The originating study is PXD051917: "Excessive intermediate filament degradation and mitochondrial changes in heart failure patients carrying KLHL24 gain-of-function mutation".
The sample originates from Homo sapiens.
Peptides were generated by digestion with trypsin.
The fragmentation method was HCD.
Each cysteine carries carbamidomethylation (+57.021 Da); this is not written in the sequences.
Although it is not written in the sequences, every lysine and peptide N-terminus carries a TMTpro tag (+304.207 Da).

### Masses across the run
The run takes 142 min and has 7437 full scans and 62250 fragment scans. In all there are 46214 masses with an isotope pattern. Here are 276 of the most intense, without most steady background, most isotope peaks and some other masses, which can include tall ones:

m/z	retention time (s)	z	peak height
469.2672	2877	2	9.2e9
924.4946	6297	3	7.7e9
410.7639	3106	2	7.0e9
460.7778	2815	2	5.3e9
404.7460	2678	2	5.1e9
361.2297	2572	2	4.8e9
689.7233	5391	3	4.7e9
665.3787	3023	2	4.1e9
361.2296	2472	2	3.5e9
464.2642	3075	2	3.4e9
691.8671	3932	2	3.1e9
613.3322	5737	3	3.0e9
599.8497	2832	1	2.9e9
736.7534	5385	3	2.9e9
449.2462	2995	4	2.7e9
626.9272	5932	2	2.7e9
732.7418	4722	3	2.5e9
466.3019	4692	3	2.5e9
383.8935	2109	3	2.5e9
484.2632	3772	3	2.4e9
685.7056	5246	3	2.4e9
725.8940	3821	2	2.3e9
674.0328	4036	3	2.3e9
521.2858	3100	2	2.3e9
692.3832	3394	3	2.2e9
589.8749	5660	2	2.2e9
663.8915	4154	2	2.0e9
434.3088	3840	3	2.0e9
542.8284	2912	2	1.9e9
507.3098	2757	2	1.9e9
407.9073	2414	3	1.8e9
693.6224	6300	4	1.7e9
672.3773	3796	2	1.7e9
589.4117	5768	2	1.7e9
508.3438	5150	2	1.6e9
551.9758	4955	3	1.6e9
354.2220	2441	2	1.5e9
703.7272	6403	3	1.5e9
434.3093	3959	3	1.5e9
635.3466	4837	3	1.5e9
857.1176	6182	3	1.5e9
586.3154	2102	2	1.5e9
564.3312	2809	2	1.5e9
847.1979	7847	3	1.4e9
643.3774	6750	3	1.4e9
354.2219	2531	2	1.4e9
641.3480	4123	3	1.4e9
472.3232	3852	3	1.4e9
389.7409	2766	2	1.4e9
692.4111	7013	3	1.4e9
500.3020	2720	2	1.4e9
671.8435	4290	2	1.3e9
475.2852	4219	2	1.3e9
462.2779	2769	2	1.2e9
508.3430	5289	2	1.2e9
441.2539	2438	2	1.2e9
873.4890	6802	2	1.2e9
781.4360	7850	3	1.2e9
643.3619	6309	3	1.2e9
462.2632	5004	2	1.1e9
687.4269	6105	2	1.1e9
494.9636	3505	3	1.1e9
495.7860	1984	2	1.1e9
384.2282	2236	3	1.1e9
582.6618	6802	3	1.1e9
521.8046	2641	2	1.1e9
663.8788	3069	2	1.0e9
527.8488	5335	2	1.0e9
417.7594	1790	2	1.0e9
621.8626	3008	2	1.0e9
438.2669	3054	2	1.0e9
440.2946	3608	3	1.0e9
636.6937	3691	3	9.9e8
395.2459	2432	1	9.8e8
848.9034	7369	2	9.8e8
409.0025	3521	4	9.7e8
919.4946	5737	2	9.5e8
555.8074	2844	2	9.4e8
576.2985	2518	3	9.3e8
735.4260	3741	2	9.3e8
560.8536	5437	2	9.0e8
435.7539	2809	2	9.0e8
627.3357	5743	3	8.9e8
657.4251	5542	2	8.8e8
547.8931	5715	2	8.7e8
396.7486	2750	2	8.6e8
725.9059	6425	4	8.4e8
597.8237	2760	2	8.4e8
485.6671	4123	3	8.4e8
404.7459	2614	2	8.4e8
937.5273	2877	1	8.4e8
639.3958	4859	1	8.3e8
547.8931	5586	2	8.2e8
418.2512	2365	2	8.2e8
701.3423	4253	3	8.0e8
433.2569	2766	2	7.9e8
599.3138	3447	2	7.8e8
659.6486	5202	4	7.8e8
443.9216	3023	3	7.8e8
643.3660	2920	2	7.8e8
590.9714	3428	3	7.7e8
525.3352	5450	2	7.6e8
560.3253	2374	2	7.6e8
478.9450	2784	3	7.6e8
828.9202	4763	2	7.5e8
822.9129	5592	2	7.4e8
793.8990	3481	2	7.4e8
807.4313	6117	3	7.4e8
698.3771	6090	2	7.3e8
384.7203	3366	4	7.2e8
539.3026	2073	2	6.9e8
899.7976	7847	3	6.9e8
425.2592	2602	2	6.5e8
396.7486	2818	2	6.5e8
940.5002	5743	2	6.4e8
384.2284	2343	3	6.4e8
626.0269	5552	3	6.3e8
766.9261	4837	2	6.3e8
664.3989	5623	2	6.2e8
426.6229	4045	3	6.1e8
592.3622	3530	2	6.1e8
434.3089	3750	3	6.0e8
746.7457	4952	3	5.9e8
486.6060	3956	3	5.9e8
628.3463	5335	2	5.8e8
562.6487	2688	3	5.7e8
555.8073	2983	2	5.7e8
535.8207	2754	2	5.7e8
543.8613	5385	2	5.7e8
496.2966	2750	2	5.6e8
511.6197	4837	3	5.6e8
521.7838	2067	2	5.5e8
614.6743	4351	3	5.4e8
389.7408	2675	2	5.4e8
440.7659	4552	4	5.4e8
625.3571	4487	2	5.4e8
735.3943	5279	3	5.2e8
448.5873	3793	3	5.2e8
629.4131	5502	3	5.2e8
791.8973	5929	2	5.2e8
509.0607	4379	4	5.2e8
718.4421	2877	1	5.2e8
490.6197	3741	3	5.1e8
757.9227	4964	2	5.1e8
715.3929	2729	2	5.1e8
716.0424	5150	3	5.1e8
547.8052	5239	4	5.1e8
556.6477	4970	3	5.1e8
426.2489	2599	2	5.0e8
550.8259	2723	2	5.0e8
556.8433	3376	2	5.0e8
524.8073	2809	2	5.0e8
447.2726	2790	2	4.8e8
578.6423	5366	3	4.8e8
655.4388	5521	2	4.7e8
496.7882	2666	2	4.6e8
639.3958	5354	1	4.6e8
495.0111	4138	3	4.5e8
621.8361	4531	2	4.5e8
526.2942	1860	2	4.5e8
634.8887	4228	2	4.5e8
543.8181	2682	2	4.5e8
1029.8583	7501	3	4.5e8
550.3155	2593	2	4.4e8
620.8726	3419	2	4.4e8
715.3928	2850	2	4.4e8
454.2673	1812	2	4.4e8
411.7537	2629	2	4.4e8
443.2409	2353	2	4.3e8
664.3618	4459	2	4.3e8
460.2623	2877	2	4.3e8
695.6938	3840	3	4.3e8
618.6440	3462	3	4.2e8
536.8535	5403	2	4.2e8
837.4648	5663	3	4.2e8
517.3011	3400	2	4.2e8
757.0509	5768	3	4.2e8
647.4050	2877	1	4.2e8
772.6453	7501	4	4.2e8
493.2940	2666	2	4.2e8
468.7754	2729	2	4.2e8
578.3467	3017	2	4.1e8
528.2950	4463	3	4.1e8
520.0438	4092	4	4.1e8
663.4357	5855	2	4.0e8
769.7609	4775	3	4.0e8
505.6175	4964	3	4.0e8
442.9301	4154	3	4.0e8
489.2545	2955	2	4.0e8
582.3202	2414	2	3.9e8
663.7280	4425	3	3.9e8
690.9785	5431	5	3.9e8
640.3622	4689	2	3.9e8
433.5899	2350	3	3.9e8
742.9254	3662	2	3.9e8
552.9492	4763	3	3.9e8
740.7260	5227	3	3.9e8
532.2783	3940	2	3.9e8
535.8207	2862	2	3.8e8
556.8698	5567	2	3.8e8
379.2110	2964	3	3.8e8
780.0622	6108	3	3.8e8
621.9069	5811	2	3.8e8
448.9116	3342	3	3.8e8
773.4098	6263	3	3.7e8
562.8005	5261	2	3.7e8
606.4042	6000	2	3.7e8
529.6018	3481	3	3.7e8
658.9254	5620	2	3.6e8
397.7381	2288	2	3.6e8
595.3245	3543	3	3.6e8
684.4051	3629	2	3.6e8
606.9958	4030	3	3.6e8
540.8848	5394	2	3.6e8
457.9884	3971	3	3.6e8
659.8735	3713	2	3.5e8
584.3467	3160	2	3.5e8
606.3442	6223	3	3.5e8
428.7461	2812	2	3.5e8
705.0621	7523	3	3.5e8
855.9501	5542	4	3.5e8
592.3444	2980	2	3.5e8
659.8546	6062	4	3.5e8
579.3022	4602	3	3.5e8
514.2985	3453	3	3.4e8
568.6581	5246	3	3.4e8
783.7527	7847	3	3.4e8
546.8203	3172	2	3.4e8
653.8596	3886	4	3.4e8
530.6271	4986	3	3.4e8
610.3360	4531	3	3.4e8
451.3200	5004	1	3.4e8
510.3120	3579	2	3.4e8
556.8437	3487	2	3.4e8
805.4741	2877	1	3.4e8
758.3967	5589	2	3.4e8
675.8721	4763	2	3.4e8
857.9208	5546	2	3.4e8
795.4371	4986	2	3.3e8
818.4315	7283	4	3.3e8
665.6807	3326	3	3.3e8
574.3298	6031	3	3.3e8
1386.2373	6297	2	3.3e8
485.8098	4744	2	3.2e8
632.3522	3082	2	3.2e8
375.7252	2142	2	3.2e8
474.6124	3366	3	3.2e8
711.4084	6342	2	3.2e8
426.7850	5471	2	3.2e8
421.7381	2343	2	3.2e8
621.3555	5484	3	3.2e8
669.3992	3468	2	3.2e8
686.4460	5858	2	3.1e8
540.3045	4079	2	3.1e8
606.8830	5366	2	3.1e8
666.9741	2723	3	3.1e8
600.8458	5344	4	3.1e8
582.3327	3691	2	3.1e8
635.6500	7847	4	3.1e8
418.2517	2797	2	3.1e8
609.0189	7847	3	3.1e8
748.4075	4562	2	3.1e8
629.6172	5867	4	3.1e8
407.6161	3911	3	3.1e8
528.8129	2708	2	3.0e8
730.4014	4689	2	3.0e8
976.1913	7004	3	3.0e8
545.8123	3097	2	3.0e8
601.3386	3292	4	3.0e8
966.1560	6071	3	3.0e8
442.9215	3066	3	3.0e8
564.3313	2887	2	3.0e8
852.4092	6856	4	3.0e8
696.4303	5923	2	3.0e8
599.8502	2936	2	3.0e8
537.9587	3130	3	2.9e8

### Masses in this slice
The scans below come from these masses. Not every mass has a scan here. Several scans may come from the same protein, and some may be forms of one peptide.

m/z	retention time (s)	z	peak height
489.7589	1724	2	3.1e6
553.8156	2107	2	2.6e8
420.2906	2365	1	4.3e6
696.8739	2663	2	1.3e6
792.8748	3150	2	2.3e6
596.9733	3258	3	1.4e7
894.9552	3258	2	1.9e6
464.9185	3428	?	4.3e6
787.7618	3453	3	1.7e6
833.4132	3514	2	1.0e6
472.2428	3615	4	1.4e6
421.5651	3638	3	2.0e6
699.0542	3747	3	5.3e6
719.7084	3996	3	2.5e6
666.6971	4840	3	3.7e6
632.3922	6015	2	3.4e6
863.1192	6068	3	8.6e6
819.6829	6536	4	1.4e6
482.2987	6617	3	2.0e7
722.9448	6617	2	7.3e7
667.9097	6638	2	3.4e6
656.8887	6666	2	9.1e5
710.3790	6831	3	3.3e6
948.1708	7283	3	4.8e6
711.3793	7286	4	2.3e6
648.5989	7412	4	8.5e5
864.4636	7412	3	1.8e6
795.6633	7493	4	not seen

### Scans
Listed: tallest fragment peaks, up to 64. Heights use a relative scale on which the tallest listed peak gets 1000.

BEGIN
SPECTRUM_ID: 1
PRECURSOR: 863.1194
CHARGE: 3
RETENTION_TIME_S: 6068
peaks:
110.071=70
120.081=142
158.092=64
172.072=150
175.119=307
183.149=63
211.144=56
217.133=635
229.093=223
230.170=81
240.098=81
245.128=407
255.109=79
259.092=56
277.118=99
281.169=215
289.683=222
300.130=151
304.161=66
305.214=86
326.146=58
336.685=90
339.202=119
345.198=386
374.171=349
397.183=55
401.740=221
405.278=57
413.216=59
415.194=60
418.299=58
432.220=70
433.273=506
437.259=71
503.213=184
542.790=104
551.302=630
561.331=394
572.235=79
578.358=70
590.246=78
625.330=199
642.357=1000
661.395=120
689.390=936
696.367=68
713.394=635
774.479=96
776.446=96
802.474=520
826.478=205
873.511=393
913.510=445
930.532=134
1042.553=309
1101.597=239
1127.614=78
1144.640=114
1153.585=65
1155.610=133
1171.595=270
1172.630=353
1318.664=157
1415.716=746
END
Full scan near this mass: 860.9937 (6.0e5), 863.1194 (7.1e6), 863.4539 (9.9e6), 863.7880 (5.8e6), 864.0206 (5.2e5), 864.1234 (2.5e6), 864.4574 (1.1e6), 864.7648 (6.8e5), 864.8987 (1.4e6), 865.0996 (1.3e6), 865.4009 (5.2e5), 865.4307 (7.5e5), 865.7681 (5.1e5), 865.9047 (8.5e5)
Candidates, best first:
#1 QQQLAGNGAPFEESLAPLQER | 99%
From: Signal transducer and activator of transcription 6 (STAT6, P42226)
Peaks accounted for: y1 175.119, y2 304.161, y3 432.220, y5 642.357, y6 713.394, y7 826.478, y8 913.510, y9 1042.553, y10 1171.595, y11 1318.664, y12 1415.716, b1 433.273, b2 561.331, b3 689.390, b4 802.474, b5 873.511, b6 930.532, b8 1101.597, b9 1172.630, y1-NH3 158.092, y3-NH3 415.194, y5-NH3 625.330, y6-NH3 696.367, y10-H2O 1153.585, b9-NH3 1155.610, a1 405.278, a3 661.395, a4 774.479, a9 1144.640, int(GN) 172.072, int(PL-CO) 183.149, int(PL) 211.144, int(PF-CO) 217.133, int(GNG) 229.093, int(PF) 245.128, int(EE) 259.092, int(FE) 277.118, int(AGNG) 300.130, int(PLQ) 339.202, int(PFE) 374.171, int(PFEE) 503.213, int(PFEES) 590.246, immonium F 120.081, whole tag 305.214

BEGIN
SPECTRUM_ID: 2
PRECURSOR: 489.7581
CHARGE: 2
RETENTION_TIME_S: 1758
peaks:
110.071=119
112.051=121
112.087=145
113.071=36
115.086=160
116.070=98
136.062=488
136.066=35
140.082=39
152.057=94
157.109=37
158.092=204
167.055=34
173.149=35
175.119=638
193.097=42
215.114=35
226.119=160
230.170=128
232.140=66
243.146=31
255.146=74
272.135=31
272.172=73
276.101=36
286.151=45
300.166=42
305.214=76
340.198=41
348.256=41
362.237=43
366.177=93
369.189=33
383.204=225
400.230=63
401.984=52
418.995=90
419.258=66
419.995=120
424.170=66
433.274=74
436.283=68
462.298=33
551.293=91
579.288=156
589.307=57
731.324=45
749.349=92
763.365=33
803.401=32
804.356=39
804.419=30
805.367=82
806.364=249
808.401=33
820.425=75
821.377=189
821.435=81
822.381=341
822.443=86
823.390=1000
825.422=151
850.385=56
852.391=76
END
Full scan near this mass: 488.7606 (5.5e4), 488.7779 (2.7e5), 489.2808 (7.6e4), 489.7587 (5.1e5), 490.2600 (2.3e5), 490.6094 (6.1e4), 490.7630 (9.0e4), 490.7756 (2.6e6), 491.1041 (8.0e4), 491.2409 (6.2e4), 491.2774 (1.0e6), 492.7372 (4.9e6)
Candidates, best first:
#1 GCGGPAR | 25%
From: Nuclear envelope pore membrane protein POM 121 (POM121, Q96HA1), if the peptide is right
Peaks accounted for: y1 175.119, y4 400.230, b1 362.237, b3 579.288, y1-H2O 157.109, y1-NH3 158.092, y4-NH3 383.204, a3 551.293, immonium R-NH3 112.087, whole tag 305.214

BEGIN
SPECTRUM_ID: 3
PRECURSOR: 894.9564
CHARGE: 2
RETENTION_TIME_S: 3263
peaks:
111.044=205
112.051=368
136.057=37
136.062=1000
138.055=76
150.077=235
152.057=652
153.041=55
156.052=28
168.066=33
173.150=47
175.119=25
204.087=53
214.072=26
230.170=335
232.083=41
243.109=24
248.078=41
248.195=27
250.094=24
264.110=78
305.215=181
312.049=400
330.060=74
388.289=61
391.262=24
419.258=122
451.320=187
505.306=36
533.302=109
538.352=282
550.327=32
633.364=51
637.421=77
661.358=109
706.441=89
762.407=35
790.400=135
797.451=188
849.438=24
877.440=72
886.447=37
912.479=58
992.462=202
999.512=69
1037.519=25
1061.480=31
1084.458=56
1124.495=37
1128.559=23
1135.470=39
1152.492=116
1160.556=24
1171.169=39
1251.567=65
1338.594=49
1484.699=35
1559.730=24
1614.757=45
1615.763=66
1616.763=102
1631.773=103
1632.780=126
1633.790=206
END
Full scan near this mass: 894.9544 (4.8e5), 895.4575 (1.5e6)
Candidates, best first:
#1 NNQESDCVSK | 99%
From: Glycerol-3-phosphate phosphatase (PGP, A6NDG6)
Peaks accounted for: y1 451.320, y2 538.352, y3 637.421, y4 797.451, y5 912.479, y6 999.512, y7 1128.559, b1 419.258, b2 533.302, b3 661.358, b4 790.400, b5 877.440, b6 992.462, b7 1152.492, b8 1251.567, b9 1338.594, b7-NH3 1135.470, a1 391.262, a2 505.306, a3 633.364, a4 762.407, a5 849.438, a7 1124.495, precursor-NH3++ 886.447, whole tag 305.215

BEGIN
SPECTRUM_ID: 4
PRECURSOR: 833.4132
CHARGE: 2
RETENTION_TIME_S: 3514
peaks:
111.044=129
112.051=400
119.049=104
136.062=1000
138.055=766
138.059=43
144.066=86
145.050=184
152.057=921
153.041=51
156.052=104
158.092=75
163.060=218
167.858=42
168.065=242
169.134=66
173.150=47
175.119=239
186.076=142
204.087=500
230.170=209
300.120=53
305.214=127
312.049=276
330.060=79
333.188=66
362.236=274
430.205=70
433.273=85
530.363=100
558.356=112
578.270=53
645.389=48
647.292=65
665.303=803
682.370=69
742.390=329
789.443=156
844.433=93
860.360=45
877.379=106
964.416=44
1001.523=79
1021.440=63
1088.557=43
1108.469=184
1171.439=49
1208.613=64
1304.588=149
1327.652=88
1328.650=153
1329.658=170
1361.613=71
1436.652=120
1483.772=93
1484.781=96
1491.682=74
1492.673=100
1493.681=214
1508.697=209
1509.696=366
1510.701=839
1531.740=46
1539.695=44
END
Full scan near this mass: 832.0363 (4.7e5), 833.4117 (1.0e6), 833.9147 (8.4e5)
Candidates, best first:
#1 GPVSGSPDSMNASR | 99%
From: Inhibitor of nuclear factor kappa-B kinase subunit beta (IKBKB, O14920)
Peaks accounted for: y1 175.119, y3 333.188, y5 578.270, y6 665.303, y8 877.379, y9 964.416, y10 1021.440, y11 1108.469, y13 1304.588, b1 362.236, b3 558.356, b4 645.389, b6 789.443, b8 1001.523, b9 1088.557, y1-NH3 158.092, y4-NH3 430.205, y6-H2O 647.292, y8-NH3 860.360, a3 530.363, int(SPD) 300.120, whole tag 305.214

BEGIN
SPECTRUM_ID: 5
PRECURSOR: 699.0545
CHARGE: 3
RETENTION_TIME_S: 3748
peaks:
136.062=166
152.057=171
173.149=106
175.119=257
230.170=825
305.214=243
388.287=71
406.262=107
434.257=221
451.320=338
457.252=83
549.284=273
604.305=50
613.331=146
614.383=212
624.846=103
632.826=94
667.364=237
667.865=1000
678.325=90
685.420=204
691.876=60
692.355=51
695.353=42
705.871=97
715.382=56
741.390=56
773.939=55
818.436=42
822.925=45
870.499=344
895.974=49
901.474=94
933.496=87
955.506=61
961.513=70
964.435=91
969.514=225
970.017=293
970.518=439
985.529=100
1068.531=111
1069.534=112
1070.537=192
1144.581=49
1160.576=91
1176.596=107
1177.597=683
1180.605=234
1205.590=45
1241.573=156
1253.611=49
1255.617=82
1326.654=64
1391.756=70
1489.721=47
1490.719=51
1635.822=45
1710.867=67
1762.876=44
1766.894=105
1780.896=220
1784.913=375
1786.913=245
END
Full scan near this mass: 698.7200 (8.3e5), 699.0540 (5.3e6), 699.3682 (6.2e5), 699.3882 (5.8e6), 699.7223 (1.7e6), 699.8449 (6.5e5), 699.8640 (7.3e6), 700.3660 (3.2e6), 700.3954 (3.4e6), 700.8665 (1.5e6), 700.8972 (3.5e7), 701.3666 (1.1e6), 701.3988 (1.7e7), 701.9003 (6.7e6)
Candidates, best first:
#1 EDEKDGQAYK | 99%
From: Protein PALS2 (PALS2, Q9NZW5)
Peaks accounted for: y1 451.320, y2 614.383, y3 685.420, y5 870.499, y6 985.529, y8++ 773.939, b1 434.257, b2 549.284, b3 678.325, b5++ 613.331, b7++ 705.871, b8++ 741.390, b9++ 822.925, a1 406.262, whole tag 305.214

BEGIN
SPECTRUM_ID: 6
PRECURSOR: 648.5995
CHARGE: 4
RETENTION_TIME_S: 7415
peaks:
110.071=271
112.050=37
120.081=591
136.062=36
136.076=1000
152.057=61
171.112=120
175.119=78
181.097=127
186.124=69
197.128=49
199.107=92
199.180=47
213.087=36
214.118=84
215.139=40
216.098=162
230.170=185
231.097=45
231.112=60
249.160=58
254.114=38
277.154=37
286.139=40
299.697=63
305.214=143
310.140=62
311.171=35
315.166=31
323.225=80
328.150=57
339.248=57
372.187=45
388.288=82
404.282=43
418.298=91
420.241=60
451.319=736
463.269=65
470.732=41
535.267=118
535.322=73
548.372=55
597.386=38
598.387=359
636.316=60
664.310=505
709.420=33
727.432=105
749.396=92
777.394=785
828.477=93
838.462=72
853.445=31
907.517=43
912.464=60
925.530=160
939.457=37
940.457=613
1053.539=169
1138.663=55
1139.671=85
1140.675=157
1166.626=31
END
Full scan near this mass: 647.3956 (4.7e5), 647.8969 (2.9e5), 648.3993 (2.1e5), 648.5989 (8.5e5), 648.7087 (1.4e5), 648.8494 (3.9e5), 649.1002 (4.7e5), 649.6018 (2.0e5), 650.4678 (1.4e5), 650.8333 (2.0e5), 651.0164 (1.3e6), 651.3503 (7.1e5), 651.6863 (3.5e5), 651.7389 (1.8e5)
Candidates, best first:
#1 DDELYILTNVGEPTEFK | 99%
From: Prolyl endopeptidase-like (PREPL, Q4J6C6)
Peaks accounted for: y1 451.319, y2 598.387, y2++ 299.697, y3 727.432, y4 828.477, y5 925.530, y5++ 463.269, b1 420.241, b2 535.267, b3 664.310, b4 777.394, b5 940.457, b6 1053.539, b7 1166.626, y3-H2O 709.420, y5-H2O 907.517, a3 636.316, a4 749.396, a5 912.464, int(PT-CO) 171.112, int(PT-H2O) 181.097, int(NV-CO) 186.124, int(LT-H2O) 197.128, int(PT) 199.107, int(TE-H2O) 213.087, int(NV) 214.118, int(LT) 215.139, int(TN) 216.098, int(TE) 231.097, int(LY-CO) 249.160, int(LY) 277.154, int(VGE) 286.139, int(EPT-H2O) 310.140, int(TNV) 315.166, int(EPT) 328.150, int(TNVG) 372.187, immonium F 120.081, immonium Y 136.076, whole tag 305.214

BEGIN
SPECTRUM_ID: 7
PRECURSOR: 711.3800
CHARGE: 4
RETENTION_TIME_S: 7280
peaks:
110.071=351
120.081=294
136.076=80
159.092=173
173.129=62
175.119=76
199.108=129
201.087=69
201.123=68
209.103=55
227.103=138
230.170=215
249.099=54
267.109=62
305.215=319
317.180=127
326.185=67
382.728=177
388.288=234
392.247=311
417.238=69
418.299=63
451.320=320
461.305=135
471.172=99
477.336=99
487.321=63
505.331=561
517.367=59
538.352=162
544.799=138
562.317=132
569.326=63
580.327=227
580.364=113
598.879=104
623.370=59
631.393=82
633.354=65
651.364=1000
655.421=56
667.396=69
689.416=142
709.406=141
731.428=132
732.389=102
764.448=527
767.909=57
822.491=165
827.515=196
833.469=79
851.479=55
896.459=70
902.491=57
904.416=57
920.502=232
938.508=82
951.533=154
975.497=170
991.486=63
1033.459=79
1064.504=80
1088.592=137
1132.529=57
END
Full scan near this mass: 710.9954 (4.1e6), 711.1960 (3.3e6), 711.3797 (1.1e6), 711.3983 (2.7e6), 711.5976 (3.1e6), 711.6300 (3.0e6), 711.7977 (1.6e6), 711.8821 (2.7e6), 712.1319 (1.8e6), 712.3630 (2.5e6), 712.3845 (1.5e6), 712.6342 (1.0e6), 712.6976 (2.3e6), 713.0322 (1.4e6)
Candidates, best first:
#1 SSTAISSIAADGEFLHELEEK | 99%
From: Nuclear pore complex protein Nup155 (NUP155, O75694)
Peaks accounted for: y1 451.320, y2 580.364, y3 709.406, y4 822.491, y5 951.533, y6 1088.592, y6++ 544.799, y10++ 767.909, y13++ 896.459, b1 392.247, b3 580.327, b4 651.364, b5 764.448, b6 851.479, b7 938.508, b3-H2O 562.317, b4-H2O 633.354, b6-H2O 833.469, b7-H2O 920.502, a4 623.370, int(IS-CO) 173.129, int(IS) 201.123, int(HE-H2O) 249.099, int(HE) 267.109, immonium H 110.071, immonium F 120.081, whole tag 305.215
Looks chimeric with: TYYMSGGLQPVPIVFR (3+, m/z 711.39): y1 175.119, b2 569.326, y5 631.393, b3 732.389, y7 827.515, b7 1064.504

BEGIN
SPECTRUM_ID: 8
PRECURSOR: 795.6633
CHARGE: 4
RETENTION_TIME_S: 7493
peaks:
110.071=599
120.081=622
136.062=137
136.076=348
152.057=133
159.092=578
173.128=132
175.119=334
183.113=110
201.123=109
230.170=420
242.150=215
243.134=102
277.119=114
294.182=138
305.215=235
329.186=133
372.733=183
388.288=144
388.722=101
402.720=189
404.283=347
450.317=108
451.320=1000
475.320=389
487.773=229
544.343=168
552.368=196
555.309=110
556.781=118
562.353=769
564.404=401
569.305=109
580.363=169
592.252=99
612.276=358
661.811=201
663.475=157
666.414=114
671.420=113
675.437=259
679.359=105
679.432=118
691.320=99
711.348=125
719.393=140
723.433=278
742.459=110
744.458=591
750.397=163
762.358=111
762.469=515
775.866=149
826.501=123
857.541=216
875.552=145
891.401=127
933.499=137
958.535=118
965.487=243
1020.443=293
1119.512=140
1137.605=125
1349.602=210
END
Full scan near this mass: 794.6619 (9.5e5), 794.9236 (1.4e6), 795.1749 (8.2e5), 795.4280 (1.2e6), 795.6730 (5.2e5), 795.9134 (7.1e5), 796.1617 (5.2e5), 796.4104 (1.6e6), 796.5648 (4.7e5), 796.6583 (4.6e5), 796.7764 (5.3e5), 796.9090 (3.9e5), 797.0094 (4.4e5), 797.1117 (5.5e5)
Candidates, best first: unknown

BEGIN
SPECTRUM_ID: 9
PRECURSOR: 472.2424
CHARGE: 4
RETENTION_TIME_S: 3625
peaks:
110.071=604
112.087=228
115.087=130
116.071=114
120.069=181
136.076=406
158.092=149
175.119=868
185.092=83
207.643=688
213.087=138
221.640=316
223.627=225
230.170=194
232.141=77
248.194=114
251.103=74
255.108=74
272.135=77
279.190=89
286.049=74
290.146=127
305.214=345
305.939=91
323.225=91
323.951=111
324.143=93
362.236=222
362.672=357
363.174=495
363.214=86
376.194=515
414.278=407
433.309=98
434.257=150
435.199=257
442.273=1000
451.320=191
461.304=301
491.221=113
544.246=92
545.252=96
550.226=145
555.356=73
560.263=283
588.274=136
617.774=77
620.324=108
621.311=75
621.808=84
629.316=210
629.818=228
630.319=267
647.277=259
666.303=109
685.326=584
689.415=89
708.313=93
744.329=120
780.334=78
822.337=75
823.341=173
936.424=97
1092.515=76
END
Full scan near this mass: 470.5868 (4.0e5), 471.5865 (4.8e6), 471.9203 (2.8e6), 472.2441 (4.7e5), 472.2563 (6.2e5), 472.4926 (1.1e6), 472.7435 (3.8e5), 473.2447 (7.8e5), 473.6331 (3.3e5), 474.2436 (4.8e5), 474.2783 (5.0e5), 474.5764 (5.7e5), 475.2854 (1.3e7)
Candidates, best first:
#1 HLPDYRDPPDGSGR | 99%
From: CDKN2AIP N-terminal-like protein (CDKN2AIPNL, Q96HQ2)
Peaks accounted for: y1 175.119, y2 232.141, y4 376.194, y5 491.221, y6 588.274, y7 685.326, y10++ 560.263, y11++ 617.774, y12++ 666.303, b1 442.273, b1++ 221.640, b2 555.356, y1-NH3 158.092, a1 414.278, int(PD-CO) 185.092, int(PD) 213.087, int(RD) 272.135, int(DYR) 435.199, int(DYRD) 550.226, int(PDYRD) 647.277, int(PDYRDP) 744.329, immonium H 110.071, immonium R-NH3 112.087, immonium Y 136.076, whole tag 305.214

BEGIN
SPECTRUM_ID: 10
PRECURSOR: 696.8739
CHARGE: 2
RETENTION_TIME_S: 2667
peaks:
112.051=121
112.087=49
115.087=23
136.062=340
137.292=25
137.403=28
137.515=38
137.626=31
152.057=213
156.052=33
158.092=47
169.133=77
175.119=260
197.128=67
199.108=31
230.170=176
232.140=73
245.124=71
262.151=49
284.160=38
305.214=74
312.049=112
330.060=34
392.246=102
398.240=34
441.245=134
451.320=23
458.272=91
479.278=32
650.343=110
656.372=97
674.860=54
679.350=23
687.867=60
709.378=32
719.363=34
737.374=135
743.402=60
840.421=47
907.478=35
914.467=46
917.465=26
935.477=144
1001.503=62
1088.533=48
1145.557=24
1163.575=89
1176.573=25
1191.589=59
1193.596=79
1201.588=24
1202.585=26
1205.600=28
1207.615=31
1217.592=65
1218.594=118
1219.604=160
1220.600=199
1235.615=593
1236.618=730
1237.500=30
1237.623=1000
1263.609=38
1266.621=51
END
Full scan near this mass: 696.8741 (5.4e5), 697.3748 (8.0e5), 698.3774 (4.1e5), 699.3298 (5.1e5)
Candidates, best first:
#1 SSGNSPTPVSR | 99%
From: BAG family molecular chaperone regulator 4 (BAG4, O95429)
Peaks accounted for: y1 175.119, y2 262.151, y4 458.272, y6 656.372, y7 743.402, y9 914.467, y10 1001.503, b1 392.246, b2 479.278, b4 650.343, b5 737.374, b7 935.477, y1-NH3 158.092, y2-NH3 245.124, y4-NH3 441.245, y8-NH3 840.421, b5-H2O 719.363, b7-H2O 917.465, a5 709.378, a7 907.478, precursor-H2O++ 687.867, int(PVS) 284.160, immonium R-NH3 112.087, whole tag 305.214

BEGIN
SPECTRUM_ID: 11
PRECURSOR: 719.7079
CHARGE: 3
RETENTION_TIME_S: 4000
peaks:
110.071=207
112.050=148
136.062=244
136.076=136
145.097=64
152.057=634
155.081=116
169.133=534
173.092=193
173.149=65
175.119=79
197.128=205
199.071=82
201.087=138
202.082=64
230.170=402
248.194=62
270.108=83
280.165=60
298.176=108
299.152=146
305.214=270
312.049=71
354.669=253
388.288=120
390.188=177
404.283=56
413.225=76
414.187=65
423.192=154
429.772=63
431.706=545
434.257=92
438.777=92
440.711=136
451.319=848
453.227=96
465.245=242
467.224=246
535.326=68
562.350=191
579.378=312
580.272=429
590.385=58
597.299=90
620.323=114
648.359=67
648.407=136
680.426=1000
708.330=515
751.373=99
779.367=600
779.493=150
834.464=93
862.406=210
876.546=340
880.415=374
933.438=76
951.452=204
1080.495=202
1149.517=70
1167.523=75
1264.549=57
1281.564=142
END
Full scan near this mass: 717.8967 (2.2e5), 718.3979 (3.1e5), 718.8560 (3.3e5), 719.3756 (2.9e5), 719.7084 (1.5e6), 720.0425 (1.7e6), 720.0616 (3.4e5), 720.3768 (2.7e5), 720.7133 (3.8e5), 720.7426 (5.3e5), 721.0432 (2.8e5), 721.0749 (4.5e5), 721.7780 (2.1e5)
Candidates, best first:
#1 CDQATAESNPVTQK | 99%
From: Zinc finger ZZ-type and EF-hand domain-containing protein 1 (ZZEF1, O43149)
Peaks accounted for: y1 451.319, y2 579.378, y3 680.426, y4 779.493, y5 876.546, y5++ 438.777, b1 465.245, b2 580.272, b3 708.330, b4 779.367, b5 880.415, b6 951.452, b7 1080.495, b8 1167.523, b9 1281.564, y2-NH3 562.350, y5-H2O++ 429.772, b5-H2O 862.406, b6-H2O 933.438, b8-H2O 1149.517, b9-NH3 1264.549, a4 751.373, int(AT-CO) 145.097, int(AT-H2O) 155.081, int(PV-CO) 169.133, int(AT) 173.092, int(PV) 197.128, int(AE) 201.087, int(SN) 202.082, int(PVT-H2O) 280.165, int(PVT) 298.176, whole tag 305.214

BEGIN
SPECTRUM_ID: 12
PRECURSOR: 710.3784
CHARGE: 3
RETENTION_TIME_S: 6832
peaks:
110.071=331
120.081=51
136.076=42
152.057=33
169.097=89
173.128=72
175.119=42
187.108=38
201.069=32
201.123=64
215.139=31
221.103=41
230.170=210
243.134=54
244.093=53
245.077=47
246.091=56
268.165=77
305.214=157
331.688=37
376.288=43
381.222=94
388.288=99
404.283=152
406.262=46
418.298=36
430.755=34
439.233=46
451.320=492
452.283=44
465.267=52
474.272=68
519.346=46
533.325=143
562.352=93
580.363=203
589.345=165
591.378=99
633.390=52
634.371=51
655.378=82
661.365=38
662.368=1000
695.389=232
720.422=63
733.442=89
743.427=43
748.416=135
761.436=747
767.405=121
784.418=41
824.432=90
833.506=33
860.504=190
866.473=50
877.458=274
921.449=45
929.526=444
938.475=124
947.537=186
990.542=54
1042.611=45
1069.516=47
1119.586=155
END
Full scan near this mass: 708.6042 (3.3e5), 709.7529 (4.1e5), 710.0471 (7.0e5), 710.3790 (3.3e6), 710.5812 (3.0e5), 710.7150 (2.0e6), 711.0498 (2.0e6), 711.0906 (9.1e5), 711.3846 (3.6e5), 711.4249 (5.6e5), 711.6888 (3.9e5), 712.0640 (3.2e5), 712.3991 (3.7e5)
Candidates, best first:
#1 VEEVVSLMNEDEK | 99%
From: Inhibitor of nuclear factor kappa-B kinase subunit beta (IKBKB, O14920)
Peaks accounted for: y1 451.320, y2 580.363, y3 695.389, y4 824.432, y5 938.475, y6 1069.516, b1 404.283, b2 533.325, b3 662.368, b4 761.436, b5 860.504, b6 947.537, y2-H2O 562.352, y5-NH3 921.449, b4-H2O 743.427, b6-H2O 929.526, b7-H2O 1042.611, a1 376.288, a3 634.371, a4 733.442, int(VS-H2O) 169.097, int(SL-CO) 173.128, int(VS) 187.108, int(SL) 201.123, int(NE) 244.093, int(ED) 245.077, int(MN) 246.091, whole tag 305.214
Looks chimeric with: TLNDELEIIEGM[Oxidation]K (3+, m/z 710.39): b2 519.346, b3 633.390, y3 655.378, b4 748.416, y4 784.418, b5 877.458, b6 990.542, b7 1119.586

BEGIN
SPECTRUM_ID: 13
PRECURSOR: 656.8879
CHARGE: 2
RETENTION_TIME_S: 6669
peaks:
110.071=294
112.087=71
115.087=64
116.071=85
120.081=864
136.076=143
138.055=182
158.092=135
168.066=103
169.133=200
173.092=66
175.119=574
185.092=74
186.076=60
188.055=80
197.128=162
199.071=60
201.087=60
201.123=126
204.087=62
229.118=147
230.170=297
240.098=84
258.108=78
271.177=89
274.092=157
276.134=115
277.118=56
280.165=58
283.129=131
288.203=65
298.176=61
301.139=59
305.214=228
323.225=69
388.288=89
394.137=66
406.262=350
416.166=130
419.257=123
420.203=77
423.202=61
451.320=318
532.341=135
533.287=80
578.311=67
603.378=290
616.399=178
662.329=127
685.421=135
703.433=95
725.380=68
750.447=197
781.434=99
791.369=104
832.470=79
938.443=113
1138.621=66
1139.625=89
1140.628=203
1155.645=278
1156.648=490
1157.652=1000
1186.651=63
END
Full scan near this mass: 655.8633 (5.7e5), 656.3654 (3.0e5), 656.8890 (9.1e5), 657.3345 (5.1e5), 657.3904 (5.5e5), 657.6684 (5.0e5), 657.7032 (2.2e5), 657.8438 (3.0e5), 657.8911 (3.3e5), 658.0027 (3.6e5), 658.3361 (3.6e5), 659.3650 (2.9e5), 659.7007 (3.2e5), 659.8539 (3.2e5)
Candidates, best first:
#1 NLAFFQLR | 99%
From: Inhibitor of nuclear factor kappa-B kinase subunit beta (IKBKB, O14920)
Peaks accounted for: y1 175.119, y2 288.203, y6 781.434, b1 419.257, b2 532.341, b3 603.378, b4 750.447, y1-NH3 158.092, y2-NH3 271.177, int(FFQ) 423.202, immonium R-NH3 112.087, immonium F 120.081, whole tag 305.214
Looks chimeric with: TPLSEAEFEEIMNR (3+, m/z 657.34): y3 420.203, y4 533.287, b3 616.399, y5 662.329, b4 703.433, y6 791.369, b5 832.470, y7 938.443

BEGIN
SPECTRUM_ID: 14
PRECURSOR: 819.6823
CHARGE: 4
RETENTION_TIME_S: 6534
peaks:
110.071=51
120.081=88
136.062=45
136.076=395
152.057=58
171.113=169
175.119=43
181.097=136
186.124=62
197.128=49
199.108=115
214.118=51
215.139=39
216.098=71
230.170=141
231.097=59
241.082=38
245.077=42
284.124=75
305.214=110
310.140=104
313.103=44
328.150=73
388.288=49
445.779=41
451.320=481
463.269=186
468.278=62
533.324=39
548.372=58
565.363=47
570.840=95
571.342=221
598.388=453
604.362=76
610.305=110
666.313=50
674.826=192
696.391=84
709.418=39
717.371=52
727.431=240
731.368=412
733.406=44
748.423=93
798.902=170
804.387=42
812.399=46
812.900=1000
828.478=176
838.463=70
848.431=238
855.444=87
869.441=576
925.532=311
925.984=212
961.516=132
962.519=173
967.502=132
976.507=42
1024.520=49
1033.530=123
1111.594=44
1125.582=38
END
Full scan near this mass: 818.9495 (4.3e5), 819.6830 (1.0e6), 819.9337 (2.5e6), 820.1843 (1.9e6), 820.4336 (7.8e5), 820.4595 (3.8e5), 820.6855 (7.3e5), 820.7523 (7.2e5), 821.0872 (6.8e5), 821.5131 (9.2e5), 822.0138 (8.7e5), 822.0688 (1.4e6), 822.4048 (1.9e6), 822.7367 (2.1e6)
Against scan 6, the neutral mass is about 684.33 Da heavier. The peaks in common include that scan's y1, y2, y3, y4, y5 and y5++.
Candidates, best first:
#1 YVEHRDDELYILTNVGEPTEFK | 99%
From: Prolyl endopeptidase-like (PREPL, Q4J6C6)
Peaks accounted for: y1 451.320, y2 598.388, y3 727.431, y4 828.478, y5 925.532, y5++ 463.269, y7 1111.594, b1 468.278, b3 696.391, b7++ 610.305, b8++ 674.826, b9++ 731.368, b10++ 812.900, b11++ 869.441, b12++ 925.984, b13++ 976.507, b14++ 1033.530, y3-H2O 709.418, b8-NH3++ 666.313, b10-NH3++ 804.387, b13-H2O++ 967.502, b14-H2O++ 1024.520, int(PT-CO) 171.113, int(PT-H2O) 181.097, int(NV-CO) 186.124, int(LT-H2O) 197.128, int(PT) 199.108, int(NV) 214.118, int(LT) 215.139, int(TN) 216.098, int(TE) 231.097, int(DE) 245.077, int(GEP) 284.124, int(EPT-H2O) 310.140, int(EPT) 328.150, immonium H 110.071, immonium F 120.081, immonium Y 136.076, whole tag 305.214

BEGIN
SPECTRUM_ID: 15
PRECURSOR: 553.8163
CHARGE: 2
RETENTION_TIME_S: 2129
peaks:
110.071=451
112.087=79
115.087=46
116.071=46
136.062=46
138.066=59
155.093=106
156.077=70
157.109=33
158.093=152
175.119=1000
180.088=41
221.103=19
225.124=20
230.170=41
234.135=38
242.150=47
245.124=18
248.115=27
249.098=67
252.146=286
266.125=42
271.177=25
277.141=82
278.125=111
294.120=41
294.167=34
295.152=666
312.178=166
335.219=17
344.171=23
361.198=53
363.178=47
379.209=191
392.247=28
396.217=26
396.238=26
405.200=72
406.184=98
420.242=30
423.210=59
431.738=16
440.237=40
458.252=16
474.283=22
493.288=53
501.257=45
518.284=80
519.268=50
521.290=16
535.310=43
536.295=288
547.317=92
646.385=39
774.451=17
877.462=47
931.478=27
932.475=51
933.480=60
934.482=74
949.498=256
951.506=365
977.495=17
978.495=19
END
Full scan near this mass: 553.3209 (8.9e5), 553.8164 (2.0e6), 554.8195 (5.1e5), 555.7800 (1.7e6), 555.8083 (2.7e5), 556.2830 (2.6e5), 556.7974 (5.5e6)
Candidates, best first:
#1 GGQVQASR | 95%
From: C->U-editing enzyme APOBEC-2 (APOBEC2, Q9Y235)
Peaks accounted for: y1 175.119, b3 547.317, b4 646.385, b5 774.451, y1-H2O 157.109, y1-NH3 158.093, y2-NH3 245.124, immonium R-NH3 112.087

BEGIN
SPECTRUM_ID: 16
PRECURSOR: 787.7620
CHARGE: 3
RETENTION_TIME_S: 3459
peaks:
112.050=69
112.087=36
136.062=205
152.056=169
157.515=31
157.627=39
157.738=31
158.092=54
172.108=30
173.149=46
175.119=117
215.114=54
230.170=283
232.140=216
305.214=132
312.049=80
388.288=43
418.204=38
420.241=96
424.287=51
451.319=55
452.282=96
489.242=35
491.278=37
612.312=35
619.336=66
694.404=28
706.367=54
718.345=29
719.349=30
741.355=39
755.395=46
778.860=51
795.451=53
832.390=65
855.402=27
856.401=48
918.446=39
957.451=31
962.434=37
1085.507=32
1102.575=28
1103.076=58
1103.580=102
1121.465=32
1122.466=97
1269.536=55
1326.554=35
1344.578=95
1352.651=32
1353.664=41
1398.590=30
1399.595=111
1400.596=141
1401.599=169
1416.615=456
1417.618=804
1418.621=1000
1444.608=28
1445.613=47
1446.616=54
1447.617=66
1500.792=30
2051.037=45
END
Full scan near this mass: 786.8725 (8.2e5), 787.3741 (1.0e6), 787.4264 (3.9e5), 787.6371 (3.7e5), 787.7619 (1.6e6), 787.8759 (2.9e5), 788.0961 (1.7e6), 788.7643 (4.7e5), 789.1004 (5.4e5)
Candidates, best first:
#1 DAQSPDESKTNEK | 90%
From: Sister chromatid cohesion protein PDS5 homolog A (PDS5A, Q29RF7)
Peaks accounted for: y1 451.319, y3 694.404, y4 795.451, b1 420.241, b2 491.278, b3 619.336, b4 706.367, b6 918.446, whole tag 305.214
Looks chimeric with: FCENTQAGEGR (2+, m/z 786.87): y1 175.119, y2 232.140, y4 418.204, y5 489.242, b2 612.312, y7 718.345, b3 741.355, y8 832.390, b4 855.402, y10 1121.465

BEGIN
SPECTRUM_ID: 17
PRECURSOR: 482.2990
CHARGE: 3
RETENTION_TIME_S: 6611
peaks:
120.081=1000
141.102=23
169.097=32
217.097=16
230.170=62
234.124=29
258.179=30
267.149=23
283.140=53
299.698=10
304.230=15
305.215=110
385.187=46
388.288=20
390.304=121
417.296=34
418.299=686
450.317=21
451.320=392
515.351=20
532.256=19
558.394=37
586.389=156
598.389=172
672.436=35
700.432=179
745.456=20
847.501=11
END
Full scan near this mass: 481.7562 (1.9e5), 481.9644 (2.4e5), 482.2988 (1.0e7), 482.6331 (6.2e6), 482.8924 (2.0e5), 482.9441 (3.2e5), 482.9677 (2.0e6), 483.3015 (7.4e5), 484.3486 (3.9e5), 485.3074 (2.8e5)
Candidates, best first:
#1 LPANFFK | 99%
From: C->U-editing enzyme APOBEC-2 (APOBEC2, Q9Y235)
Peaks accounted for: y1 451.320, y2 598.389, y2++ 299.698, y3 745.456, b1 418.299, b2 515.351, b3 586.389, b4 700.432, b5 847.501, a1 390.304, a3 558.394, a4 672.436, int(PA-CO) 141.102, int(PA) 169.097, int(PAN) 283.140, immonium F 120.081, whole tag 305.215

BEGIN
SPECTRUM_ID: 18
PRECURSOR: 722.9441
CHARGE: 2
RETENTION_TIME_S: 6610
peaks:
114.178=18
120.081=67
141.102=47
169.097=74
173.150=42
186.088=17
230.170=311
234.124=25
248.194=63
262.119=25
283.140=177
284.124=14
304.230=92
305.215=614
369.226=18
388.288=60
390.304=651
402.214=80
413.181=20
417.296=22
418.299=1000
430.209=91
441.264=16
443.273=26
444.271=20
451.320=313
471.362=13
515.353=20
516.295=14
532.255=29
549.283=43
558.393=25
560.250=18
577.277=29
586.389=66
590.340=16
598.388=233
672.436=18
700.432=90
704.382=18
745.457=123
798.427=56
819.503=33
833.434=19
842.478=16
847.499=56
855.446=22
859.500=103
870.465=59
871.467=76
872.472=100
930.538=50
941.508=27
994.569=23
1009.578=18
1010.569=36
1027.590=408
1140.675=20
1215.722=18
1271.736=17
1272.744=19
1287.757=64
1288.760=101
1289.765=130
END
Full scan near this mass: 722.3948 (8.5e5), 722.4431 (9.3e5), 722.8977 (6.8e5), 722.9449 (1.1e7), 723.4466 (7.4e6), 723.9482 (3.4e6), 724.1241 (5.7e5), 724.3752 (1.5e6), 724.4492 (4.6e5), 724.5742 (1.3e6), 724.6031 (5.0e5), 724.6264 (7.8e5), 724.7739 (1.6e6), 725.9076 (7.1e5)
Same neutral mass as scan 17, at another charge and at about the same time. The peaks in common include scan 17's b1, b2, b3, b4, b5, y1, y2 and y3.
Candidates, best first:
#1 LPANFFK | 99%
From: C->U-editing enzyme APOBEC-2 (APOBEC2, Q9Y235)
Peaks accounted for: y1 451.320, y2 598.388, y3 745.457, y4 859.500, y5 930.538, y6 1027.590, b1 418.299, b2 515.353, b3 586.389, b4 700.432, b5 847.499, b6 994.569, y4-NH3 842.478, y6-NH3 1010.569, a1 390.304, a3 558.393, a4 672.436, a5 819.503, int(PA-CO) 141.102, int(PA) 169.097, int(AN) 186.088, int(NF-CO) 234.124, int(NF) 262.119, int(PAN) 283.140, int(PANF) 430.209, int(PANFF) 577.277, immonium F 120.081, whole tag 305.215

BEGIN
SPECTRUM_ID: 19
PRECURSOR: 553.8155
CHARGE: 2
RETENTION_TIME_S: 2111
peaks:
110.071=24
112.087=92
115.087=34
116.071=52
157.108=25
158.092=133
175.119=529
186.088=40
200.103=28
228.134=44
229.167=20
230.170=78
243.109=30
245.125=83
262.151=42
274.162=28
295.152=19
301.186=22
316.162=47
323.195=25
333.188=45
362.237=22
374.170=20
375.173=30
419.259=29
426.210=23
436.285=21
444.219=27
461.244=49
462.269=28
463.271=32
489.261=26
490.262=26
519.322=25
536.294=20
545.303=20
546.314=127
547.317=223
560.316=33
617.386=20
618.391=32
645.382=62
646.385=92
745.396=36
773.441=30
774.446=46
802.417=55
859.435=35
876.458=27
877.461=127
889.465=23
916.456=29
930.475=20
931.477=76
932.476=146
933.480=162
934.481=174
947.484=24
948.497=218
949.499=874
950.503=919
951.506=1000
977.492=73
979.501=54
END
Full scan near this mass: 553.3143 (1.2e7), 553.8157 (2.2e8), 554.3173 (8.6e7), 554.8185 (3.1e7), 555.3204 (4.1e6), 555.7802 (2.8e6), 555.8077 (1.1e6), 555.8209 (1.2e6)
The same precursor as scan 15 and at about the same time. Recurring here: scan 15's b3, b4, b5 and y1.
Candidates, best first:
#1 GGQVQASR | 99%
From: C->U-editing enzyme APOBEC-2 (APOBEC2, Q9Y235)
Peaks accounted for: y1 175.119, y2 262.151, y3 333.188, y4 461.244, y5 560.316, y7 745.396, b1 362.237, b2 419.259, b3 547.317, b4 646.385, b5 774.446, y1-H2O 157.108, y1-NH3 158.092, y2-NH3 245.125, y3-NH3 316.162, y4-NH3 444.219, a3 519.322, a4 618.391, precursor-NH3++ 545.303, immonium R-NH3 112.087

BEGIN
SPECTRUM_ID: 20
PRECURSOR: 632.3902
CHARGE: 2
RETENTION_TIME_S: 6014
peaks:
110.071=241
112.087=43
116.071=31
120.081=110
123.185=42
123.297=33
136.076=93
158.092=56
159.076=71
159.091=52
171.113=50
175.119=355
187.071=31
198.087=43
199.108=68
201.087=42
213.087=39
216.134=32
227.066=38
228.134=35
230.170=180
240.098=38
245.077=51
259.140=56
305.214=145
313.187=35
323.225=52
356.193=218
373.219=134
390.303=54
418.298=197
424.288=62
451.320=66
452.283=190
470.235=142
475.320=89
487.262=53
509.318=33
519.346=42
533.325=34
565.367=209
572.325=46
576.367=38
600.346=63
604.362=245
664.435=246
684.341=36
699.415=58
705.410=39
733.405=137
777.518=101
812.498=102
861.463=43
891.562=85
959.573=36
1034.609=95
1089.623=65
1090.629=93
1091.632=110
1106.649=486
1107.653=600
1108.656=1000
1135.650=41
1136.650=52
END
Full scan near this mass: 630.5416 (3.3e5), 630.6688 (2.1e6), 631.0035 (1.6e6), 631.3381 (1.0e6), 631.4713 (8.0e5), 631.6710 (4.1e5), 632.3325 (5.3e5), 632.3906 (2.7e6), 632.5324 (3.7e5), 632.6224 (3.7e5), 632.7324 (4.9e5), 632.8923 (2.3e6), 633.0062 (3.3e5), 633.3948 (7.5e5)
Candidates, best first:
#1 FIVLNPTR | 99%
From: Protein PALS2 (PALS2, Q9NZW5)
Peaks accounted for: y1 175.119, y3 373.219, y4 487.262, y5 600.346, y6 699.415, y7 812.498, b1 452.283, b2 565.367, b3 664.435, b4 777.518, b5 891.562, y1-NH3 158.092, y2-NH3 259.140, y3-NH3 356.193, y4-NH3 470.235, a1 424.288, immonium R-NH3 112.087, immonium F 120.081, whole tag 305.214

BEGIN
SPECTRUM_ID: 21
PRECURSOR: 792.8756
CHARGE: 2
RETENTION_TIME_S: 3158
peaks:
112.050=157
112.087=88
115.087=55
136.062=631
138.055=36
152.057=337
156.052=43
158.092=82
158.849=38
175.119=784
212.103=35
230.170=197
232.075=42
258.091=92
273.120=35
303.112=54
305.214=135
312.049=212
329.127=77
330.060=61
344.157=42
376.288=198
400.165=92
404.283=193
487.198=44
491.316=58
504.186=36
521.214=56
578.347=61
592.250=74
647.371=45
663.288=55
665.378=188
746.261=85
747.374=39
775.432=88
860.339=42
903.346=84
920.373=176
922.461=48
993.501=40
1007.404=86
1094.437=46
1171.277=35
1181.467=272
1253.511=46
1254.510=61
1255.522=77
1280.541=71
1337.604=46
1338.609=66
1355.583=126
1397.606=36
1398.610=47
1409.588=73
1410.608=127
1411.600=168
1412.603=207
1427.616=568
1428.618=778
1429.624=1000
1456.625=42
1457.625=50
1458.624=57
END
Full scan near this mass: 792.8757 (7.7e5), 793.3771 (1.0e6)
Candidates, best first:
#1 VSSSPCAACADR | 99%
From: C->U-editing enzyme APOBEC-2 (APOBEC2, Q9Y235)
Peaks accounted for: y1 175.119, y4 521.214, y5 592.250, y6 663.288, y8 920.373, y9 1007.404, y10 1094.437, y11 1181.467, b1 404.283, b2 491.316, b3 578.347, b4 665.378, b6 922.461, b7 993.501, y1-NH3 158.092, y2-NH3 273.120, y3-NH3 344.157, y4-NH3 504.186, y8-NH3 903.346, b4-H2O 647.371, a1 376.288, int(CAA) 303.112, int(PCA) 329.127, int(PCAA) 400.165, immonium R-NH3 112.087, whole tag 305.214

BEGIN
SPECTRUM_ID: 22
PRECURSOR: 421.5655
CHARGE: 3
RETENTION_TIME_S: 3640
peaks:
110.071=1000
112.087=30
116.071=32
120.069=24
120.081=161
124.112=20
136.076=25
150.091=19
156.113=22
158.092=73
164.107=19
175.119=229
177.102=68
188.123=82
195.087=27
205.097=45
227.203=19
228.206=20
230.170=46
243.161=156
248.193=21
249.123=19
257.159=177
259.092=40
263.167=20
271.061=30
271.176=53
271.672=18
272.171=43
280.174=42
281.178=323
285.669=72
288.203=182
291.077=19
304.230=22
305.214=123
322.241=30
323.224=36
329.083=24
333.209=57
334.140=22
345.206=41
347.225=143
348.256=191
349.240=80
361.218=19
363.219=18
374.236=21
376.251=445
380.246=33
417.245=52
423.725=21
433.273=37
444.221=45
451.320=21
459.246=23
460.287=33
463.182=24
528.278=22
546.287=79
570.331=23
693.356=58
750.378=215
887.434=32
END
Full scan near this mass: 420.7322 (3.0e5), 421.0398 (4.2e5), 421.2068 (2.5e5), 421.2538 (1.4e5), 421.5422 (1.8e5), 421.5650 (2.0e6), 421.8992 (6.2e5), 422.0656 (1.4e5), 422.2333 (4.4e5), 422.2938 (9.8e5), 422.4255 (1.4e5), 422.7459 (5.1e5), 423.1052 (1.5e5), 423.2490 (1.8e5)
Candidates, best first:
#1 AHGFEEIR | 99%
From: Zinc finger ZZ-type and EF-hand domain-containing protein 1 (ZZEF1, O43149)
Peaks accounted for: y1 175.119, y2 288.203, y3 417.245, y4 546.287, y5 693.356, y6 750.378, y7 887.434, y7++ 444.221, b1 376.251, b2++ 257.159, b3 570.331, b3++ 285.669, b5++ 423.725, y1-NH3 158.092, y2-NH3 271.176, y4-H2O 528.278, a1 348.256, int(GF-CO) 177.102, int(HG) 195.087, int(GF) 205.097, int(EE) 259.092, int(GFE) 334.140, int(GFEE) 463.182, immonium H 110.071, immonium R-NH3 112.087, immonium F 120.081, whole tag 305.214

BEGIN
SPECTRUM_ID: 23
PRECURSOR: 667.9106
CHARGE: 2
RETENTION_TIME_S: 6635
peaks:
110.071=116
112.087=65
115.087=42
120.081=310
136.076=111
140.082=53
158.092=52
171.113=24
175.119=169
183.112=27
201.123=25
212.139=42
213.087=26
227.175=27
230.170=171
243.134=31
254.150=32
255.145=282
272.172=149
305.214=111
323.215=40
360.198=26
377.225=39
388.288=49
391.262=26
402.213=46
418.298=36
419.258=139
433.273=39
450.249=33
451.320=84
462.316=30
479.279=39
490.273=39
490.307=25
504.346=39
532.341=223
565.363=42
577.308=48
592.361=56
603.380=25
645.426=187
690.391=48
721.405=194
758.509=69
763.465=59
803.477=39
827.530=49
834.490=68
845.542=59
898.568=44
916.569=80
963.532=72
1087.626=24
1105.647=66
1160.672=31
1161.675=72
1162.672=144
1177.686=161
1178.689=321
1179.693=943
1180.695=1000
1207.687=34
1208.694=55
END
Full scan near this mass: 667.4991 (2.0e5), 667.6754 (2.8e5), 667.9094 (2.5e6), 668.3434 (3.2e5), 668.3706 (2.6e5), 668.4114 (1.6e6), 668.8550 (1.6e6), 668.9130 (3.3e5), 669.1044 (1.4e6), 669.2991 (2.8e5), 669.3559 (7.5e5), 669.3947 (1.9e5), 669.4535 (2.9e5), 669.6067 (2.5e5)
Candidates, best first:
#1 NLILSAFPR | 99%
From: CCR4-NOT transcription complex subunit 1 (CNOT1, A5YKK6)
Peaks accounted for: y1 175.119, y2 272.172, y4 490.273, y5 577.308, y6 690.391, y7 803.477, b1 419.258, b2 532.341, b3 645.426, b4 758.509, b5 845.542, y1-NH3 158.092, y2-NH3 255.145, y3-NH3 402.213, b5-H2O 827.530, b6-H2O 898.568, a1 391.262, a2 504.346, immonium R-NH3 112.087, immonium F 120.081, whole tag 305.214
Looks chimeric with: SSLELEVGEIASDGSMPTNK (4+, m/z 668.85): y1 451.320, b2 479.279, y2 565.363, b3 592.361, b4 721.405, y4 763.465, b5 834.490, b6 963.532

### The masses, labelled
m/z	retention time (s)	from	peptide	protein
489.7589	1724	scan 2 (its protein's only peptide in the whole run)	GCGGPAR (only a guess)	POM121, if the peptide is right (rests on one peptide)
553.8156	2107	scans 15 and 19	GGQVQASR	APOBEC2
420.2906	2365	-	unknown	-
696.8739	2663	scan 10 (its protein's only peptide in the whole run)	SSGNSPTPVSR	BAG4 (rests on one peptide)
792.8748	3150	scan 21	VSSSPCAACADR	APOBEC2
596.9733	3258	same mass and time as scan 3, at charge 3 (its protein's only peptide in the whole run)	NNQESDCVSK	PGP (rests on one peptide)
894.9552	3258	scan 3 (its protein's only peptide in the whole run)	NNQESDCVSK	PGP (rests on one peptide)
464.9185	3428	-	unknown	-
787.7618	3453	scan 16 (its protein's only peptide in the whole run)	DAQSPDESKTNEK	PDS5A (rests on one peptide)
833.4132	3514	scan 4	GPVSGSPDSMNASR	IKBKB
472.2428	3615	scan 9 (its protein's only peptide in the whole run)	HLPDYRDPPDGSGR	CDKN2AIPNL (rests on one peptide)
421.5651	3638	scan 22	AHGFEEIR	ZZEF1
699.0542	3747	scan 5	EDEKDGQAYK	PALS2
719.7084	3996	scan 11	CDQATAESNPVTQK	ZZEF1
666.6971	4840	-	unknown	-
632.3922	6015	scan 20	FIVLNPTR	PALS2
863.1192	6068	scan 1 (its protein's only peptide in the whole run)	QQQLAGNGAPFEESLAPLQER	STAT6 (rests on one peptide)
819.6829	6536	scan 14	YVEHRDDELYILTNVGEPTEFK	PREPL
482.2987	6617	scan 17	LPANFFK	APOBEC2
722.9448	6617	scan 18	LPANFFK	APOBEC2
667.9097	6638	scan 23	NLILSAFPR	CNOT1
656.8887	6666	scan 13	NLAFFQLR	IKBKB
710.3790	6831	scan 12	VEEVVSLMNEDEK	IKBKB
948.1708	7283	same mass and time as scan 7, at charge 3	SSTAISSIAADGEFLHELEEK	NUP155
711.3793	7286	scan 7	SSTAISSIAADGEFLHELEEK	NUP155
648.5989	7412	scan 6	DDELYILTNVGEPTEFK	PREPL
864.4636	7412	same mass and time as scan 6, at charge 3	DDELYILTNVGEPTEFK	PREPL
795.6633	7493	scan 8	unknown	-

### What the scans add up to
- Scans 4, 12 and 13: 3 peptides of Inhibitor of nuclear factor kappa-B kinase subunit beta (IKBKB, O14920). These scans cover residues 420-427, 629-641 and 667-680 of its 756 residues.
- Scans 5 and 20: 2 peptides of Protein PALS2 (PALS2, Q9NZW5). These scans cover residues 358-365 and 379-388 of its 540 residues.
- Scans 6 and 14: 2 peptides of Prolyl endopeptidase-like (PREPL, Q4J6C6). These scans cover residues 302-323 of its 727 residues.
- Scans 11 and 22: 2 peptides of Zinc finger ZZ-type and EF-hand domain-containing protein 1 (ZZEF1, O43149). These scans cover residues 2365-2372 and 2553-2566 of its 2961 residues.
- Scans 15, 17, 18, 19 and 21: 3 peptides of C->U-editing enzyme APOBEC-2 (APOBEC2, Q9Y235). These scans cover residues 47-53, 80-87 and 123-134 of its 224 residues.